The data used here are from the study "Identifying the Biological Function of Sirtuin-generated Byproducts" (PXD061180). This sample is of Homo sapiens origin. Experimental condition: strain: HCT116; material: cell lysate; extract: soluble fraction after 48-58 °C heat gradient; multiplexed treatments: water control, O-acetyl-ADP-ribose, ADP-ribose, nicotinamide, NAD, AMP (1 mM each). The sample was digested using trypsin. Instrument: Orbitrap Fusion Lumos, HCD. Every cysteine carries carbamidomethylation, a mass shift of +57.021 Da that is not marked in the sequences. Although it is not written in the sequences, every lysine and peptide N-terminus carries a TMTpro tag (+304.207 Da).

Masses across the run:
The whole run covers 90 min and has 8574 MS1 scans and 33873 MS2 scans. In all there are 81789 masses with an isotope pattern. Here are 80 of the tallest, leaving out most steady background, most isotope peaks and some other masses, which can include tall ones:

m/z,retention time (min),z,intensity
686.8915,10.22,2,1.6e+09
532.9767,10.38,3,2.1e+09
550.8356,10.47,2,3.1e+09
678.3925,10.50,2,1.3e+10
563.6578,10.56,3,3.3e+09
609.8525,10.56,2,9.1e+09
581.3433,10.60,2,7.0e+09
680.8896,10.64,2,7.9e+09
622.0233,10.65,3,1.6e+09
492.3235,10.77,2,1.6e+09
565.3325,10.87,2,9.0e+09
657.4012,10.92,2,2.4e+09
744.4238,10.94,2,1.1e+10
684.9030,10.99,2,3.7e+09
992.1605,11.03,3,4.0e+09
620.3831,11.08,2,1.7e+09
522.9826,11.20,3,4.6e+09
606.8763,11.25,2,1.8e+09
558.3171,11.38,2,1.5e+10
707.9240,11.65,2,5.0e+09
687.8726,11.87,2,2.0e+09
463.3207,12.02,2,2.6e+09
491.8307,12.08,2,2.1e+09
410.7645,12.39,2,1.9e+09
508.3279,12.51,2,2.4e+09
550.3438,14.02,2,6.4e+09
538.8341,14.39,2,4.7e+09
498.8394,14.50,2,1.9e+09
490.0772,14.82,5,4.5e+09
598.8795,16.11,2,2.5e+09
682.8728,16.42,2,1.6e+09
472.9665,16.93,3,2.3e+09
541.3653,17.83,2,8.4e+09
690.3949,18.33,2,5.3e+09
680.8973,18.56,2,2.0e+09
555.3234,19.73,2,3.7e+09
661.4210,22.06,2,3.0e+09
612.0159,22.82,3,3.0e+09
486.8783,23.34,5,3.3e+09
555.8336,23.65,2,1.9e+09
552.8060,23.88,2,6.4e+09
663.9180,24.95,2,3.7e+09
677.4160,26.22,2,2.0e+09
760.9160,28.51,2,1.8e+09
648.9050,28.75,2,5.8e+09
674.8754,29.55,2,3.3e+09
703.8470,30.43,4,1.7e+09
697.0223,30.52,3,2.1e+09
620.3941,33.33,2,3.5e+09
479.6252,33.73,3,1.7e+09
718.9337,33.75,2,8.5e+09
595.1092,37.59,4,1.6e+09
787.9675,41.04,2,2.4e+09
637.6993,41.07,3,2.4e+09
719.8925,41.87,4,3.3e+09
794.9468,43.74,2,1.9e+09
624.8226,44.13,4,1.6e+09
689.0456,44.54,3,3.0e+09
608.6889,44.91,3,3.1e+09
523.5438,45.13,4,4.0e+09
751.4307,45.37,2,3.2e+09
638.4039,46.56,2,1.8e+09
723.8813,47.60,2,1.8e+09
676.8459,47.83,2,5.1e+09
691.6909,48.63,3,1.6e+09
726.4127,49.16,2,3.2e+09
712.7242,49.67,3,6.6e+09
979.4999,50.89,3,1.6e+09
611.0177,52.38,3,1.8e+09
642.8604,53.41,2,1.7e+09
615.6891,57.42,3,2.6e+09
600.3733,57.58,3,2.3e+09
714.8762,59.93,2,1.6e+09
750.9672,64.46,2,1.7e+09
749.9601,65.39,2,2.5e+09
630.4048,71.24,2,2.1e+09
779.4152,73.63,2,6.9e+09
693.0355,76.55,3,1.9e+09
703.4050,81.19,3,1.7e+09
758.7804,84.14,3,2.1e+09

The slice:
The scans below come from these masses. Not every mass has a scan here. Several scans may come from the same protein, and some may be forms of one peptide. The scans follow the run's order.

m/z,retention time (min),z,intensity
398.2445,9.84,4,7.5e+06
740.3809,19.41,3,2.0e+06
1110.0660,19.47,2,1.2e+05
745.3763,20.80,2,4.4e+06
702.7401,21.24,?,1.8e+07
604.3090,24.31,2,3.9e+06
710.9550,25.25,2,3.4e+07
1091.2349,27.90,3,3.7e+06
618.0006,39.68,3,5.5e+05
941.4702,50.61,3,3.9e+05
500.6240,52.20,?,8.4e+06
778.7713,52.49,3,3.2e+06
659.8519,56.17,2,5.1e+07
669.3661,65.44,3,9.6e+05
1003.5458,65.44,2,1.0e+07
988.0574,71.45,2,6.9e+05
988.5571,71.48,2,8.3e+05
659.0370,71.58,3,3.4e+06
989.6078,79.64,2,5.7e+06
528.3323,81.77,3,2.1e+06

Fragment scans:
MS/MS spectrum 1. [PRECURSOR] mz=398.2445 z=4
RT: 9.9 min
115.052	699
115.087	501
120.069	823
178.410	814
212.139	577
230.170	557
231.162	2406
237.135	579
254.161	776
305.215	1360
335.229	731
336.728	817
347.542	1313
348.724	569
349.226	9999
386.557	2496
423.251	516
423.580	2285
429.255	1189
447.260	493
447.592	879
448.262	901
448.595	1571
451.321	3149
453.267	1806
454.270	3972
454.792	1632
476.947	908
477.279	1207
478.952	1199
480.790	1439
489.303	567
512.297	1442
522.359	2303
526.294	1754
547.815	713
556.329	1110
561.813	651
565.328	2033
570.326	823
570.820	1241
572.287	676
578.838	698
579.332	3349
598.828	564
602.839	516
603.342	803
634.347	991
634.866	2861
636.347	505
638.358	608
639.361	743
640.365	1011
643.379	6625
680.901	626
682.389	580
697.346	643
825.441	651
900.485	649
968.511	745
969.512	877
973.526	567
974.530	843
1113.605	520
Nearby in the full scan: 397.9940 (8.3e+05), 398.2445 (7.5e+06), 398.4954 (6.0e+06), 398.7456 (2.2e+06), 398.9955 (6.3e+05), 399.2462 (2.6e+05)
Rank 1: RPRPPCAK (0.95)
Source protein: La-related protein 1 (LARP1, Q6PKG0)
Annotation:
mz,ion
349.226,b3-NH3++
451.321,y1+
231.162,b1++
522.359,y2+
565.328,y7++
526.294,b6-NH3++
454.792,b5++
305.215,intact tag
570.326,b7++
561.813,b7-NH3++
682.389,y3+

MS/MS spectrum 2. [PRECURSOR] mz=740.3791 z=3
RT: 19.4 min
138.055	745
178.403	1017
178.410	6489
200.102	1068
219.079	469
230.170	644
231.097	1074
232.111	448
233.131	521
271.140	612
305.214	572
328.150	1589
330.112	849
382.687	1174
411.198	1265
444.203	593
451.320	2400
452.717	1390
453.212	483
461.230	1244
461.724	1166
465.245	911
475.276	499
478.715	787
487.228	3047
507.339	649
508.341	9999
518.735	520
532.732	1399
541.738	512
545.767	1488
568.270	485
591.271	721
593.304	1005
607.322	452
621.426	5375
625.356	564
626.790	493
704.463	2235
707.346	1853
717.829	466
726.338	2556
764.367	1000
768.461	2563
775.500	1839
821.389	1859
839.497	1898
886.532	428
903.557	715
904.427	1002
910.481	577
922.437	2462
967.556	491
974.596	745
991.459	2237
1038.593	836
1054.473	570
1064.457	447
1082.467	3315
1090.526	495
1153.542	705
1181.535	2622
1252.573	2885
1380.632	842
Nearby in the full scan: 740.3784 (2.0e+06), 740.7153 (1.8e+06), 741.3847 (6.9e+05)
Rank 1: CQNGGTCVAQAM(ox)LGK (0.99)
Source protein: Neurogenic locus notch homolog protein 2 (NOTCH2, Q04721) (or a close relative)
Annotation:
mz,ion
508.341,y2+
621.426,y3+
1082.467,b7+
1252.573,b9+
1181.535,b8+
768.461,y4+
922.437,b6+
451.320,y1+
704.463,y4-CH4SO+
839.497,y5+
821.389,b5+
707.346,b3+
775.500,y5-CH4SO+
200.102,internal AQ
593.304,b2+
904.427,b6-H2O+
764.367,b4+
465.245,b1+
1380.632,b10+
1038.593,y7+
974.596,y7-CH4SO+
903.557,y6-CH4SO+
1153.542,a8+
271.140,internal AQA
305.214,intact tag
1054.473,a7+
967.556,y6+
219.079,internal AM(ox)
1064.457,b7-H2O+

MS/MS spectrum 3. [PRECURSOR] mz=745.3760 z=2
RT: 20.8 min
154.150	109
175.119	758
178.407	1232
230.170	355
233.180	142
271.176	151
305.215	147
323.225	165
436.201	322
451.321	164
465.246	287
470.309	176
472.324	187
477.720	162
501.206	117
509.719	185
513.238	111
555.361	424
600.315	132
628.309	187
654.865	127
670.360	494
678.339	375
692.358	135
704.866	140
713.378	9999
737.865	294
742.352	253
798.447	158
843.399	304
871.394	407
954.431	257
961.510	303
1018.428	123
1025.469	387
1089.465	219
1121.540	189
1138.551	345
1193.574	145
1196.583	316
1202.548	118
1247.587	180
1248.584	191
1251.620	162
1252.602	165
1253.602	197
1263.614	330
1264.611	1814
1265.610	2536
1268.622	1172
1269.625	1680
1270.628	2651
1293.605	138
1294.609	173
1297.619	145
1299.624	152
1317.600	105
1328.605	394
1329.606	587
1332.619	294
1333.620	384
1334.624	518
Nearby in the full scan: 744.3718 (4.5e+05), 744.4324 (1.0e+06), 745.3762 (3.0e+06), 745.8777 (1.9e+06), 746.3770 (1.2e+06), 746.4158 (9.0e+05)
Rank 1: CYNEM(ox)ALIR (0.90)
Source protein: (E3-independent) E2 ubiquitin-conjugating enzyme (UBE2O, Q9C0C9)
Annotation:
mz,ion
713.378,precursor-CH4SO++
175.119,y1+
555.361,y5-CH4SO+
871.394,b4+
1025.469,b6-CH4SO+
1138.551,b7-CH4SO+
843.399,a4+
961.510,y8-CH4SO+
465.246,b1+
954.431,b5-CH4SO+
742.352,b3+
1089.465,b6+
472.324,y4+
628.309,b2+
798.447,y7-CH4SO+
271.176,y2-NH3+
305.215,intact tag
1297.619,b8-H2O+
600.315,a2+
1018.428,b5+
1202.548,b7+

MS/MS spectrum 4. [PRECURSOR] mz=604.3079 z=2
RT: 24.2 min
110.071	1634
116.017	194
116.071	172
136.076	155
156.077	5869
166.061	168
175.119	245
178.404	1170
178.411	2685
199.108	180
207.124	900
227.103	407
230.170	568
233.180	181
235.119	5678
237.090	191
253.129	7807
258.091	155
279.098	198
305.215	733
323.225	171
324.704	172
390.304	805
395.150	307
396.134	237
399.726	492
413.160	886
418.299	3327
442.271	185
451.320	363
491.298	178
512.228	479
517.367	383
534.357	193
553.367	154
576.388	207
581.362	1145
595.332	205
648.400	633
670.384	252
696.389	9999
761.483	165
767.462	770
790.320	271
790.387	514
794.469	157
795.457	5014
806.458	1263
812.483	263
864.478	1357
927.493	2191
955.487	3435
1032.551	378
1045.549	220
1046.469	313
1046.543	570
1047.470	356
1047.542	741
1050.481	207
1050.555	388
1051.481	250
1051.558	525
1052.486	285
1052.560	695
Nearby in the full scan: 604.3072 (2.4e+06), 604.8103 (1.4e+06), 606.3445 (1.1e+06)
Rank 1: LYDVCPH (0.99)
Source protein: (E3-independent) E2 ubiquitin-conjugating enzyme (UBE2O, Q9C0C9)
Annotation:
mz,ion
696.389,b3+
253.129,y2+
156.077,y1+
235.119,y2-H2O+
795.457,b4+
955.487,b5+
418.299,b1+
927.493,a5+
110.071,H immonium
581.362,b2+
413.160,y3+
390.304,a1+
767.462,a4+
305.215,intact tag
512.228,y4+
395.150,y3-H2O+
790.320,y6+
279.098,internal YD
136.076,Y immonium
258.091,internal CP
553.367,a2+

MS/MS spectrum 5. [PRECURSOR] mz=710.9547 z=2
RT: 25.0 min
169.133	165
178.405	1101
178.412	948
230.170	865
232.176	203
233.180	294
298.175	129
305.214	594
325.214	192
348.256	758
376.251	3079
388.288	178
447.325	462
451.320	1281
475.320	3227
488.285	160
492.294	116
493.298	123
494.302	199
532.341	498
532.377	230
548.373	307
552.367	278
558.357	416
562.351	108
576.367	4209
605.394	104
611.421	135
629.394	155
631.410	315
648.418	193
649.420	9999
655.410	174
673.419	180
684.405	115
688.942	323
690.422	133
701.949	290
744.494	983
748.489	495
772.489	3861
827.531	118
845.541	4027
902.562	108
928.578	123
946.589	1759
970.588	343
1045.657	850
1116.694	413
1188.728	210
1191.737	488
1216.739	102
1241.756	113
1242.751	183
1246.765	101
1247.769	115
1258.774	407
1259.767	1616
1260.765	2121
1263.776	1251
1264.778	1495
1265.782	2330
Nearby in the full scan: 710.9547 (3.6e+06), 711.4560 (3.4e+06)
Rank 1: AVTPVPTK (0.99)
Source protein: La-related protein 1 (LARP1, Q6PKG0)
Annotation:
mz,ion
649.420,y3+
576.367,b3+
845.541,y5+
772.489,b5+
475.320,b2+
376.251,b1+
946.589,y6+
451.320,y1+
744.494,a5+
1045.657,y7+
348.256,a1+
305.214,intact tag
748.489,y4+
447.325,a2+
558.357,b3-H2O+
970.588,b7+
631.410,y3-H2O+
548.373,a3+
701.949,precursor-H2O++
552.367,y2+
673.419,b4+
655.410,b4-H2O+
298.175,internal VTP
928.578,y6-H2O+
827.531,y5-H2O+

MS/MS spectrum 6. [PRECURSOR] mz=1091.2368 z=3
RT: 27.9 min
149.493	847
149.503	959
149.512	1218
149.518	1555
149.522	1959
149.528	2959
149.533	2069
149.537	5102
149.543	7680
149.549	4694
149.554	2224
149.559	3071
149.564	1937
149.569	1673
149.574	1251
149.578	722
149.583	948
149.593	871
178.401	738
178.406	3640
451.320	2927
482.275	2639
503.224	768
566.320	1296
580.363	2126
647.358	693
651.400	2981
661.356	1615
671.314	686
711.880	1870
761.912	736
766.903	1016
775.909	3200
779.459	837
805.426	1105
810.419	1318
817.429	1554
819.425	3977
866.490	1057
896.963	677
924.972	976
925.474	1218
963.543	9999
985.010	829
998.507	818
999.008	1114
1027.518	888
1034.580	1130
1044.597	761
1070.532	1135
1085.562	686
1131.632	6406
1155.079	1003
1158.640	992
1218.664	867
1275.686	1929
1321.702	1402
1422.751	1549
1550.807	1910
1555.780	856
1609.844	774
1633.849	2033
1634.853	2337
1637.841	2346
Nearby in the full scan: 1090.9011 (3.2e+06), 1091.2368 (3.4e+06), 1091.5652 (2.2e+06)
Rank 1: unassigned

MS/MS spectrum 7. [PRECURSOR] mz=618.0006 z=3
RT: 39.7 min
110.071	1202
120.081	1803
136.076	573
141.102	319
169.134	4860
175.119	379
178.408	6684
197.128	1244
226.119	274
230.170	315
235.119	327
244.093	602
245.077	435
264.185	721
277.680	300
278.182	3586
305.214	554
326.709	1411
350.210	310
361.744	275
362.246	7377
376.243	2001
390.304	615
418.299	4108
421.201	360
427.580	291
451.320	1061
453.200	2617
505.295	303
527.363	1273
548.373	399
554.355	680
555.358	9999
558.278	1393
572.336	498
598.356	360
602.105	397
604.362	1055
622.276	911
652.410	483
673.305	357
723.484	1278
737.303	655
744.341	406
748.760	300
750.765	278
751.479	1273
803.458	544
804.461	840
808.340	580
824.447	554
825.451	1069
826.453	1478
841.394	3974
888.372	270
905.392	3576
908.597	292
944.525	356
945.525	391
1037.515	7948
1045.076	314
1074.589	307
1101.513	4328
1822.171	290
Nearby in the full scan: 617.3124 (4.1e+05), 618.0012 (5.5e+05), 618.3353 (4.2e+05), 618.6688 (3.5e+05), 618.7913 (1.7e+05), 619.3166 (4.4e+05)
Rank 1: LHPVPVPADWM(ox)NR (0.99)
Source protein: Neurogenic locus notch homolog protein 2 (NOTCH2, Q04721)
Annotation:
mz,ion
555.358,b2+
1037.515,y9-CH4SO+
169.134,internal PV-CO
1101.513,y9+
418.299,b1+
841.394,y7-CH4SO+
278.182,b2++
905.392,y7+
453.200,y7++
376.243,b4++
326.709,b3++
558.278,y4-CH4SO+
723.484,a4+
527.363,a2+
751.479,b4+
197.128,internal PV
110.071,H immonium
622.276,y4+
737.303,y5+
390.304,a1+
808.340,y6+
305.214,intact tag
652.410,b3+
744.341,y6-CH4SO+
175.119,y1+
421.201,y7-CH4SO++
673.305,y5-CH4SO+
235.119,internal HP
888.372,y7-NH3+

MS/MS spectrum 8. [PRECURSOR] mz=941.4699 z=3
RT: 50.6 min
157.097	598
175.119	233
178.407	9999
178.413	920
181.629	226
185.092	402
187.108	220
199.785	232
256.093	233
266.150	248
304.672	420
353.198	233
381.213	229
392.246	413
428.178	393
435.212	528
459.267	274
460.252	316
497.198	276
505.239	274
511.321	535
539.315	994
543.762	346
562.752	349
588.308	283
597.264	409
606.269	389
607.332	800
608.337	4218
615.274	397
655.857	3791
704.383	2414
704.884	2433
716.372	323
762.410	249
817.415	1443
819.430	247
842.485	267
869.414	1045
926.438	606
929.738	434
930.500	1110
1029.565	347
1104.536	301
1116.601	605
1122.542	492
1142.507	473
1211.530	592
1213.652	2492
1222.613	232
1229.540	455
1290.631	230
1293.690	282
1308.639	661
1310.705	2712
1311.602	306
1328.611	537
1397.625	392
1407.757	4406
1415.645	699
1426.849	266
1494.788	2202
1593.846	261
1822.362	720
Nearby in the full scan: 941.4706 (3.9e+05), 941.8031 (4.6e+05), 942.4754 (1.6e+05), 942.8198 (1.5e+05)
Rank 1: SFCP(ox)GGTDSVSPPPSVITQENLGR (0.75)
Source protein: (E3-independent) E2 ubiquitin-conjugating enzyme (UBE2O, Q9C0C9), if the peptide is right
Annotation:
mz,ion
1407.757,y13+
655.857,y12++
1310.705,y12+
1213.652,y11+
704.884,y13++ 13C
704.383,y13++
1494.788,y14+
817.415,y7+
930.500,y8+
869.414,b5+
539.315,b2+
607.332,y11++
1415.645,b11+
926.438,b6+
1116.601,y10+
157.097,internal SP-CO
1211.530,b9-H2O+
1328.611,b10+
511.321,a2+
1142.507,b8+
1229.540,b9+
392.246,b1+
185.092,internal SP
1397.625,b11-H2O+
1029.565,y9+
716.372,y6+
588.308,y5+
1293.690,y12-NH3+
459.267,y4+
1593.846,y15+
175.119,y1+
381.213,internal VSPP
187.108,internal SV

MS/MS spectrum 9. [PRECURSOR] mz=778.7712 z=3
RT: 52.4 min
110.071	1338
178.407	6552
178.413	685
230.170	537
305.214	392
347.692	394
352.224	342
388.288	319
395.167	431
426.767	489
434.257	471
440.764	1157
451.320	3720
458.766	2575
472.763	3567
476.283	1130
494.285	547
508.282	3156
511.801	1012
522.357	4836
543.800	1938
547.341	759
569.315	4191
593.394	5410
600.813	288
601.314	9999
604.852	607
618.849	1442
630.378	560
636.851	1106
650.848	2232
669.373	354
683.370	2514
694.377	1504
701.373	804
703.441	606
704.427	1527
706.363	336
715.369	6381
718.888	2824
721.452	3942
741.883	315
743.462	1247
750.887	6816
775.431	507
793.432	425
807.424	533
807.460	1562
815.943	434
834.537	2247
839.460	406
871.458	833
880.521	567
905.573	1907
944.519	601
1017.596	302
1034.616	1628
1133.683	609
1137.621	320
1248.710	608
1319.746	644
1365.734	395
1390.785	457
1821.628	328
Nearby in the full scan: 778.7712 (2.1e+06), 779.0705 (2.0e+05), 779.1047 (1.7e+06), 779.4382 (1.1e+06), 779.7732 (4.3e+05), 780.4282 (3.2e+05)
Rank 1: ELM(ox)LHAADVEALQAAK (0.99)
Source protein: Nucleoprotein TPR (TPR, P12270)
Annotation:
mz,ion
601.314,b8++
750.887,b11++
715.369,b10++
593.394,y3+
522.357,y2+
721.452,y4+
451.320,y1+
472.763,b5++
508.282,b6++
834.537,y5+
650.848,b9++
543.800,b7++
905.573,y6+
1034.616,y7+
807.460,b4+
704.427,y4-NH3+
694.377,b3+
110.071,H immonium
743.462,b4-CH4SO+
871.458,b13++
547.341,b2+
1319.746,y10+
1133.683,y8+
1248.710,y9+
703.441,y4-H2O+
944.519,b5+
880.521,b5-CH4SO+
630.378,b3-CH4SO+
807.424,b12++
434.257,b1+
1390.785,y11+
395.167,internal HAAD
1365.734,b10-CH4SO+
305.214,intact tag
706.363,b10-H2O++
1137.621,b8-CH4SO+
741.883,b11-H2O++
1017.596,y7-NH3+

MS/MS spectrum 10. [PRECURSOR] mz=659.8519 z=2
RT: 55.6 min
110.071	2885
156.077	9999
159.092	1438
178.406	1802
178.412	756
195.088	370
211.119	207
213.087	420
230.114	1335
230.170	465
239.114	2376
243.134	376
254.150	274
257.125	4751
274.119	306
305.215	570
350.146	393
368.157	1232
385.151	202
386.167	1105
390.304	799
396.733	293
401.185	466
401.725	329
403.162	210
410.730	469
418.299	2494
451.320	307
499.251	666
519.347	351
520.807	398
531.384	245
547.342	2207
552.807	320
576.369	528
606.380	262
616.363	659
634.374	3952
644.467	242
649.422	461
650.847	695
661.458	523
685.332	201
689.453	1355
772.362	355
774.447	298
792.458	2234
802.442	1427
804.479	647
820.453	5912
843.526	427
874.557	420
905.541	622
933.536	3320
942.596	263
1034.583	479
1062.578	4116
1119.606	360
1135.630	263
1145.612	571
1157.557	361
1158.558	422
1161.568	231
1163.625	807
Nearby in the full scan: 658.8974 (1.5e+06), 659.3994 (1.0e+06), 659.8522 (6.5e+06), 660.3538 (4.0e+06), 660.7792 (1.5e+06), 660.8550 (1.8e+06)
Rank 1: IESWLETH (0.99)
Source protein: (E3-independent) E2 ubiquitin-conjugating enzyme (UBE2O, Q9C0C9)
Annotation:
mz,ion
156.077,y1+
820.453,b4+
257.125,y2+
1062.578,b6+
634.374,b3+
933.536,b5+
110.071,H immonium
418.299,b1+
239.114,y2-H2O+
792.458,a4+
547.342,b2+
159.092,W immonium
802.442,b4-H2O+
368.157,y3-H2O+
386.167,y3+
1163.625,b7+
390.304,a1+
650.847,precursor-H2O++
499.251,y4+
616.363,b3-H2O+
905.541,a5+
1145.612,b7-H2O+
305.215,intact tag
1034.583,a6+
243.134,internal LE
772.362,y6+
519.347,a2+
274.119,internal SW
1135.630,a7+
606.380,a3+
403.162,internal ESW
385.151,internal ESW-H2O
685.332,y5+

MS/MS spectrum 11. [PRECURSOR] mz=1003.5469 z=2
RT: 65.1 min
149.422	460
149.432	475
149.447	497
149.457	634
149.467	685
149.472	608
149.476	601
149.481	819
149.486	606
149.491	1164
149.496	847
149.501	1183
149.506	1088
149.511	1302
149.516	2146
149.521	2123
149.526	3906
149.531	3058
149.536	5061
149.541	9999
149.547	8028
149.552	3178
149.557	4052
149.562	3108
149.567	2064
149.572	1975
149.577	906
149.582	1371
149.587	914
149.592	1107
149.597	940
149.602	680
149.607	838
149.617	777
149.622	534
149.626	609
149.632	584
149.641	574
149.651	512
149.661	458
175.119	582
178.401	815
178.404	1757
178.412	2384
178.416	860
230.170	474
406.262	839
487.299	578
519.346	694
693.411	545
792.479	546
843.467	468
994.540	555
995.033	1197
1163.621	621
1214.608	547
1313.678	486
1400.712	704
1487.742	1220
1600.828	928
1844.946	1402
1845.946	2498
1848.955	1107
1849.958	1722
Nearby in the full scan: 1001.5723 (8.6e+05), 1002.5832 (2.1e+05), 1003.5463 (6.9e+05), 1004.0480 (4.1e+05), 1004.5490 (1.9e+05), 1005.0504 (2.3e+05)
Rank 1: TLSSVQNEVQEALQR (0.90)
Source protein: Nucleoprotein TPR (TPR, P12270)
Annotation:
mz,ion
1487.742,y13+
995.033,precursor-NH3++
1600.828,y14+
406.262,b1+
1400.712,y12+
519.346,b2+
1163.621,b8+
175.119,y1+
487.299,y4+
994.540,precursor-H2O++
1214.608,y10+
792.479,b5+
693.411,b4+
1313.678,y11+
843.467,y7+

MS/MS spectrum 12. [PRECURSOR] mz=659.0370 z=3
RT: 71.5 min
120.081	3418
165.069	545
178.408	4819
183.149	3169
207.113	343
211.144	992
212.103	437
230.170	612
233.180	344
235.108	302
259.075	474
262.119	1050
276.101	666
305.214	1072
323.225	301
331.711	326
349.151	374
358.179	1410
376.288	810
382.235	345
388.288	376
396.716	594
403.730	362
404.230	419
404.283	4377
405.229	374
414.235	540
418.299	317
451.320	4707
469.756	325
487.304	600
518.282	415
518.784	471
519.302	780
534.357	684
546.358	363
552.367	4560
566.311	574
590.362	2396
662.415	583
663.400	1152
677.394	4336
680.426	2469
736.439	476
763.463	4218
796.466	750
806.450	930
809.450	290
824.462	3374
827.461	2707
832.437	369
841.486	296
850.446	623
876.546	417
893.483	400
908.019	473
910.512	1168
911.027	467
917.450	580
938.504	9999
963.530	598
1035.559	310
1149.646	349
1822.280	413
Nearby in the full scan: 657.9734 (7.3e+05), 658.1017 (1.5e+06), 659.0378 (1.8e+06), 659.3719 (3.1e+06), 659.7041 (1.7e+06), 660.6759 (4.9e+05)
Rank 1: VWSFNPIM(ox)QTK (0.99)
Source protein: WD repeat-containing protein 91 (WDR91, A4D1P6)
Annotation:
mz,ion
938.504,b5+
451.320,y1+
552.367,y2+
404.283,b1+
677.394,b3+
763.463,y4-CH4SO+
120.081,F immonium
824.462,b4+
183.149,internal PI-CO
827.461,y4+
680.426,y3+
590.362,b2+
358.179,internal PIM(ox)
910.512,a5+
663.400,y3-NH3+
305.214,intact tag
262.119,internal FN
211.144,internal PI
806.450,b4-H2O+
376.288,a1+
519.302,y6++
796.466,a4+
534.357,y2-H2O+
276.101,internal M(ox)Q
487.304,y6-CH4SO++
662.415,y3-H2O+
414.235,y4++
212.103,internal NP
876.546,y5-CH4SO+
349.151,internal SFN
405.229,y4-H2O++
382.235,y4-CH4SO++
207.113,internal SF-CO
331.711,y3-H2O++
1035.559,b6+
235.108,internal SF
809.450,y4-H2O+

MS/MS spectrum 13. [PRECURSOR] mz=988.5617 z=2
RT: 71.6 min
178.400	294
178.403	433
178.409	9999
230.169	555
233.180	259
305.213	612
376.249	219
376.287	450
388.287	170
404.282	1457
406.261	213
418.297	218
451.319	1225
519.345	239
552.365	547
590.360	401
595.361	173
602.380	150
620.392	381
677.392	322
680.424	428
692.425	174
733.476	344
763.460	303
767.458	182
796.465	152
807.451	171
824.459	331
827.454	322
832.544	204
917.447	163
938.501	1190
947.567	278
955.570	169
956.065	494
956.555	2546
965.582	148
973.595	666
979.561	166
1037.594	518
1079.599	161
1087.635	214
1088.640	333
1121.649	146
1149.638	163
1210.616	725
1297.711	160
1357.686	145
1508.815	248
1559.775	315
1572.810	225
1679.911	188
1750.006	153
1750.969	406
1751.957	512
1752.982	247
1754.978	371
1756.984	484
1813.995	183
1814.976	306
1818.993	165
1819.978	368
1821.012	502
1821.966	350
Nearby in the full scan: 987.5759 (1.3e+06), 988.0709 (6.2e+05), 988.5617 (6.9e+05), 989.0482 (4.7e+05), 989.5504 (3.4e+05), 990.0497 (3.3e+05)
Rank 1: VWSFNPIM(ox)QTK with an M+1 precursor (0.90)
Source protein: WD repeat-containing protein 91 (WDR91, A4D1P6)
Annotation:
mz,ion
404.282,b1+
451.319,y1+
938.501,b5+
973.595,y6-CH4SO+
305.213,intact tag
552.365,y2+
1037.594,y6+
376.287,a1+
680.424,y3+
590.360,b2+
1088.640,y7-CH4SO+ 13C
824.459,b4+
827.454,y4+
677.392,b3+
763.460,y4-CH4SO+
1087.635,y7-CH4SO+
796.465,a4+

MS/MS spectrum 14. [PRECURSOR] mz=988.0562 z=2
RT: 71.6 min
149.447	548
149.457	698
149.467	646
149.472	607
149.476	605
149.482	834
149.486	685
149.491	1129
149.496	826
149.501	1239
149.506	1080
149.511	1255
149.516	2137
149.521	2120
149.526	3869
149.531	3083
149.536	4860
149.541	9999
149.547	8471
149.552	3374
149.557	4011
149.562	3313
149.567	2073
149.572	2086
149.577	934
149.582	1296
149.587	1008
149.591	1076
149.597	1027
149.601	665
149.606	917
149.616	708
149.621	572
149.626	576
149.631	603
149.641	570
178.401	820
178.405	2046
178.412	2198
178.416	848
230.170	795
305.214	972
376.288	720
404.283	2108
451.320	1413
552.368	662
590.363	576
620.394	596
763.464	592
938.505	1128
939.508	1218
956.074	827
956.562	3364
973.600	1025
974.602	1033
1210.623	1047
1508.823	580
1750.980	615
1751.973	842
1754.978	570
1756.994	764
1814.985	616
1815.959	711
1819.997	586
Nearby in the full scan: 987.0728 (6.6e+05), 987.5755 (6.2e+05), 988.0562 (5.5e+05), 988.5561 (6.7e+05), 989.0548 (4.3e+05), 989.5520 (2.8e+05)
The same neutral mass as scan 12, in a different charge state and at about the same time. Shared peaks include that scan's b1+, b2+, b5+, y1+ and y2+.
Rank 1: VWSFNPIM(ox)QTK (0.90)
Source protein: WD repeat-containing protein 91 (WDR91, A4D1P6)
Annotation:
mz,ion
404.283,b1+
451.320,y1+
939.508,b5+ 13C
938.505,b5+
974.602,y6-CH4SO+ 13C
973.600,y6-CH4SO+
305.214,intact tag
376.288,a1+
552.368,y2+
763.464,y4-CH4SO+
590.363,b2+

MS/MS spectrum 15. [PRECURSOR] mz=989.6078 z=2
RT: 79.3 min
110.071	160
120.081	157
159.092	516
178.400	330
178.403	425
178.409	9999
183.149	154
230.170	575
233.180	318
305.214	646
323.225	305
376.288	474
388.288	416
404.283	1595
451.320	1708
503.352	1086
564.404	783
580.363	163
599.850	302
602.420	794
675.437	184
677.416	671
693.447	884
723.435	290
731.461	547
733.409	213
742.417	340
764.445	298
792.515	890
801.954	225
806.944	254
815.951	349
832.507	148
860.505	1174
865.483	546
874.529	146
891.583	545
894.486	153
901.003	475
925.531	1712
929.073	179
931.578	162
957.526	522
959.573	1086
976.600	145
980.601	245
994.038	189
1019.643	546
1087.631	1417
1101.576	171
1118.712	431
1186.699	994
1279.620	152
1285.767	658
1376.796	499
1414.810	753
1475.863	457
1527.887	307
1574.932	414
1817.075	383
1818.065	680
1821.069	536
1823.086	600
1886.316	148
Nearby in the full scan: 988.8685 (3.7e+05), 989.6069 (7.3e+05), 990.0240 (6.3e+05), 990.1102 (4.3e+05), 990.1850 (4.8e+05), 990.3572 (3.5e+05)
Rank 1: VVVEEVQVVELK (0.99)
Source protein: (E3-independent) E2 ubiquitin-conjugating enzyme (UBE2O, Q9C0C9)
Annotation:
mz,ion
451.320,y1+
404.283,b1+
1087.631,b7+
860.505,b5+
959.573,b6+
503.352,b2+
1186.699,b8+
792.515,y4+
693.447,y3+
602.420,b3+
564.404,y2+
1414.810,b10+
1285.767,b9+
305.214,intact tag
731.461,b4+
1019.643,y6+
891.583,y5+
1376.796,y9+
376.288,a1+
1475.863,y10+
1118.712,y7+
1574.932,y11+
1527.887,b11+
980.601,precursor-H2O++
675.437,y3-H2O+
931.578,a6+
832.507,a5+

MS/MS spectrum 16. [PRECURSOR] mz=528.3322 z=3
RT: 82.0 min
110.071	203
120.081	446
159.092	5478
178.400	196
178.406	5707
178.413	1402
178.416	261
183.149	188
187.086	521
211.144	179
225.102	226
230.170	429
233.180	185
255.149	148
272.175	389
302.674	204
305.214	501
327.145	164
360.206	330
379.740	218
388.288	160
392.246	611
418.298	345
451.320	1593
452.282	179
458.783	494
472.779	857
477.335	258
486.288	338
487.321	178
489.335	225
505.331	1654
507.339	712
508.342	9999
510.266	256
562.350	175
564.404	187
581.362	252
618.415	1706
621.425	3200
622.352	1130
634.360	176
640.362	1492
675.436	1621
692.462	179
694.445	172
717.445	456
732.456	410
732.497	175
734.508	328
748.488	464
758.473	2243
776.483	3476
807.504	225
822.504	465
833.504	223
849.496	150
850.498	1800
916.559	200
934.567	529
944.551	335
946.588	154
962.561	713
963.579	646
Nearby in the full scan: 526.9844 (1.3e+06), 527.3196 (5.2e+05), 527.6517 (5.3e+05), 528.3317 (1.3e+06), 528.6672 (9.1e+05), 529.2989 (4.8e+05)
Rank 1: SLLGTWIGK (0.99)
Source protein: (E3-independent) E2 ubiquitin-conjugating enzyme (UBE2O, Q9C0C9)
Annotation:
mz,ion
508.342,y2+
159.092,W immonium
776.483,b5+
621.425,y3+
758.473,b5-H2O+
618.415,b3+
505.331,b2+
675.436,b4+
451.320,y1+
962.561,b6+
392.246,b1+
934.567,a6+
305.214,intact tag
748.488,a5+
944.551,b6-H2O+
477.335,a2+
807.504,y4+
487.321,b2-H2O+

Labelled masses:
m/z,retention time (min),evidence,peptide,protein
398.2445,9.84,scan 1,RPRPPCAK,LARP1
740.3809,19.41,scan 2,CQNGGTCVAQAM(ox)LGK,NOTCH2 (or a close relative)
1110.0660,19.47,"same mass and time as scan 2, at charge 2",CQNGGTCVAQAM(ox)LGK,NOTCH2 (or a close relative)
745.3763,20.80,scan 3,CYNEM(ox)ALIR,UBE2O
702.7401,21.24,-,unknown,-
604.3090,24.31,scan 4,LYDVCPH,UBE2O
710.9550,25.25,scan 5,AVTPVPTK,LARP1
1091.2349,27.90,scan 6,unknown,-
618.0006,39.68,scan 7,LHPVPVPADWM(ox)NR,NOTCH2
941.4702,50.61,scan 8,SFCP(ox)GGTDSVSPPPSVITQENLGR (uncertain),"UBE2O, if the peptide is right"
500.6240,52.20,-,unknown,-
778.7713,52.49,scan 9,ELM(ox)LHAADVEALQAAK,TPR
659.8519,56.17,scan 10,IESWLETH,UBE2O
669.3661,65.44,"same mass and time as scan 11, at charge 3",TLSSVQNEVQEALQR,TPR
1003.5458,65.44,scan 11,TLSSVQNEVQEALQR,TPR
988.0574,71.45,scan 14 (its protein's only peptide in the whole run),VWSFNPIM(ox)QTK,WDR91 (rests on one peptide)
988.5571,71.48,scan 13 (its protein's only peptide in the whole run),VWSFNPIM(ox)QTK with an M+1 precursor,WDR91 (rests on one peptide)
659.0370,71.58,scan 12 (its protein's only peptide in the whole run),VWSFNPIM(ox)QTK,WDR91 (rests on one peptide)
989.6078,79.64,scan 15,VVVEEVQVVELK,UBE2O
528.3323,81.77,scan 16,SLLGTWIGK,UBE2O

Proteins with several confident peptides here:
- Scans 1 and 5: 2 peptides of La-related protein 1 (LARP1, Q6PKG0). These scans cover residues 55-62 and 524-531 of its 1096 residues.
- Scans 2 and 7: 2 peptides of Neurogenic locus notch homolog protein 2 (NOTCH2, Q04721). These scans cover residues 73-87 and 2244-2256 of its 2471 residues. 1 of the peptides could also come from a close relative.
- Scans 3, 4, 10, 15 and 16: 5 peptides of (E3-independent) E2 ubiquitin-conjugating enzyme (UBE2O, Q9C0C9). These scans cover residues 240-246, 294-305, 1042-1050, 1099-1107 and 1142-1149 of its 1292 residues. Scan 8 may belong here too.
- Scans 9 and 11: 2 peptides of Nucleoprotein TPR (TPR, P12270). These scans cover residues 1039-1053 and 1085-1100 of its 2363 residues.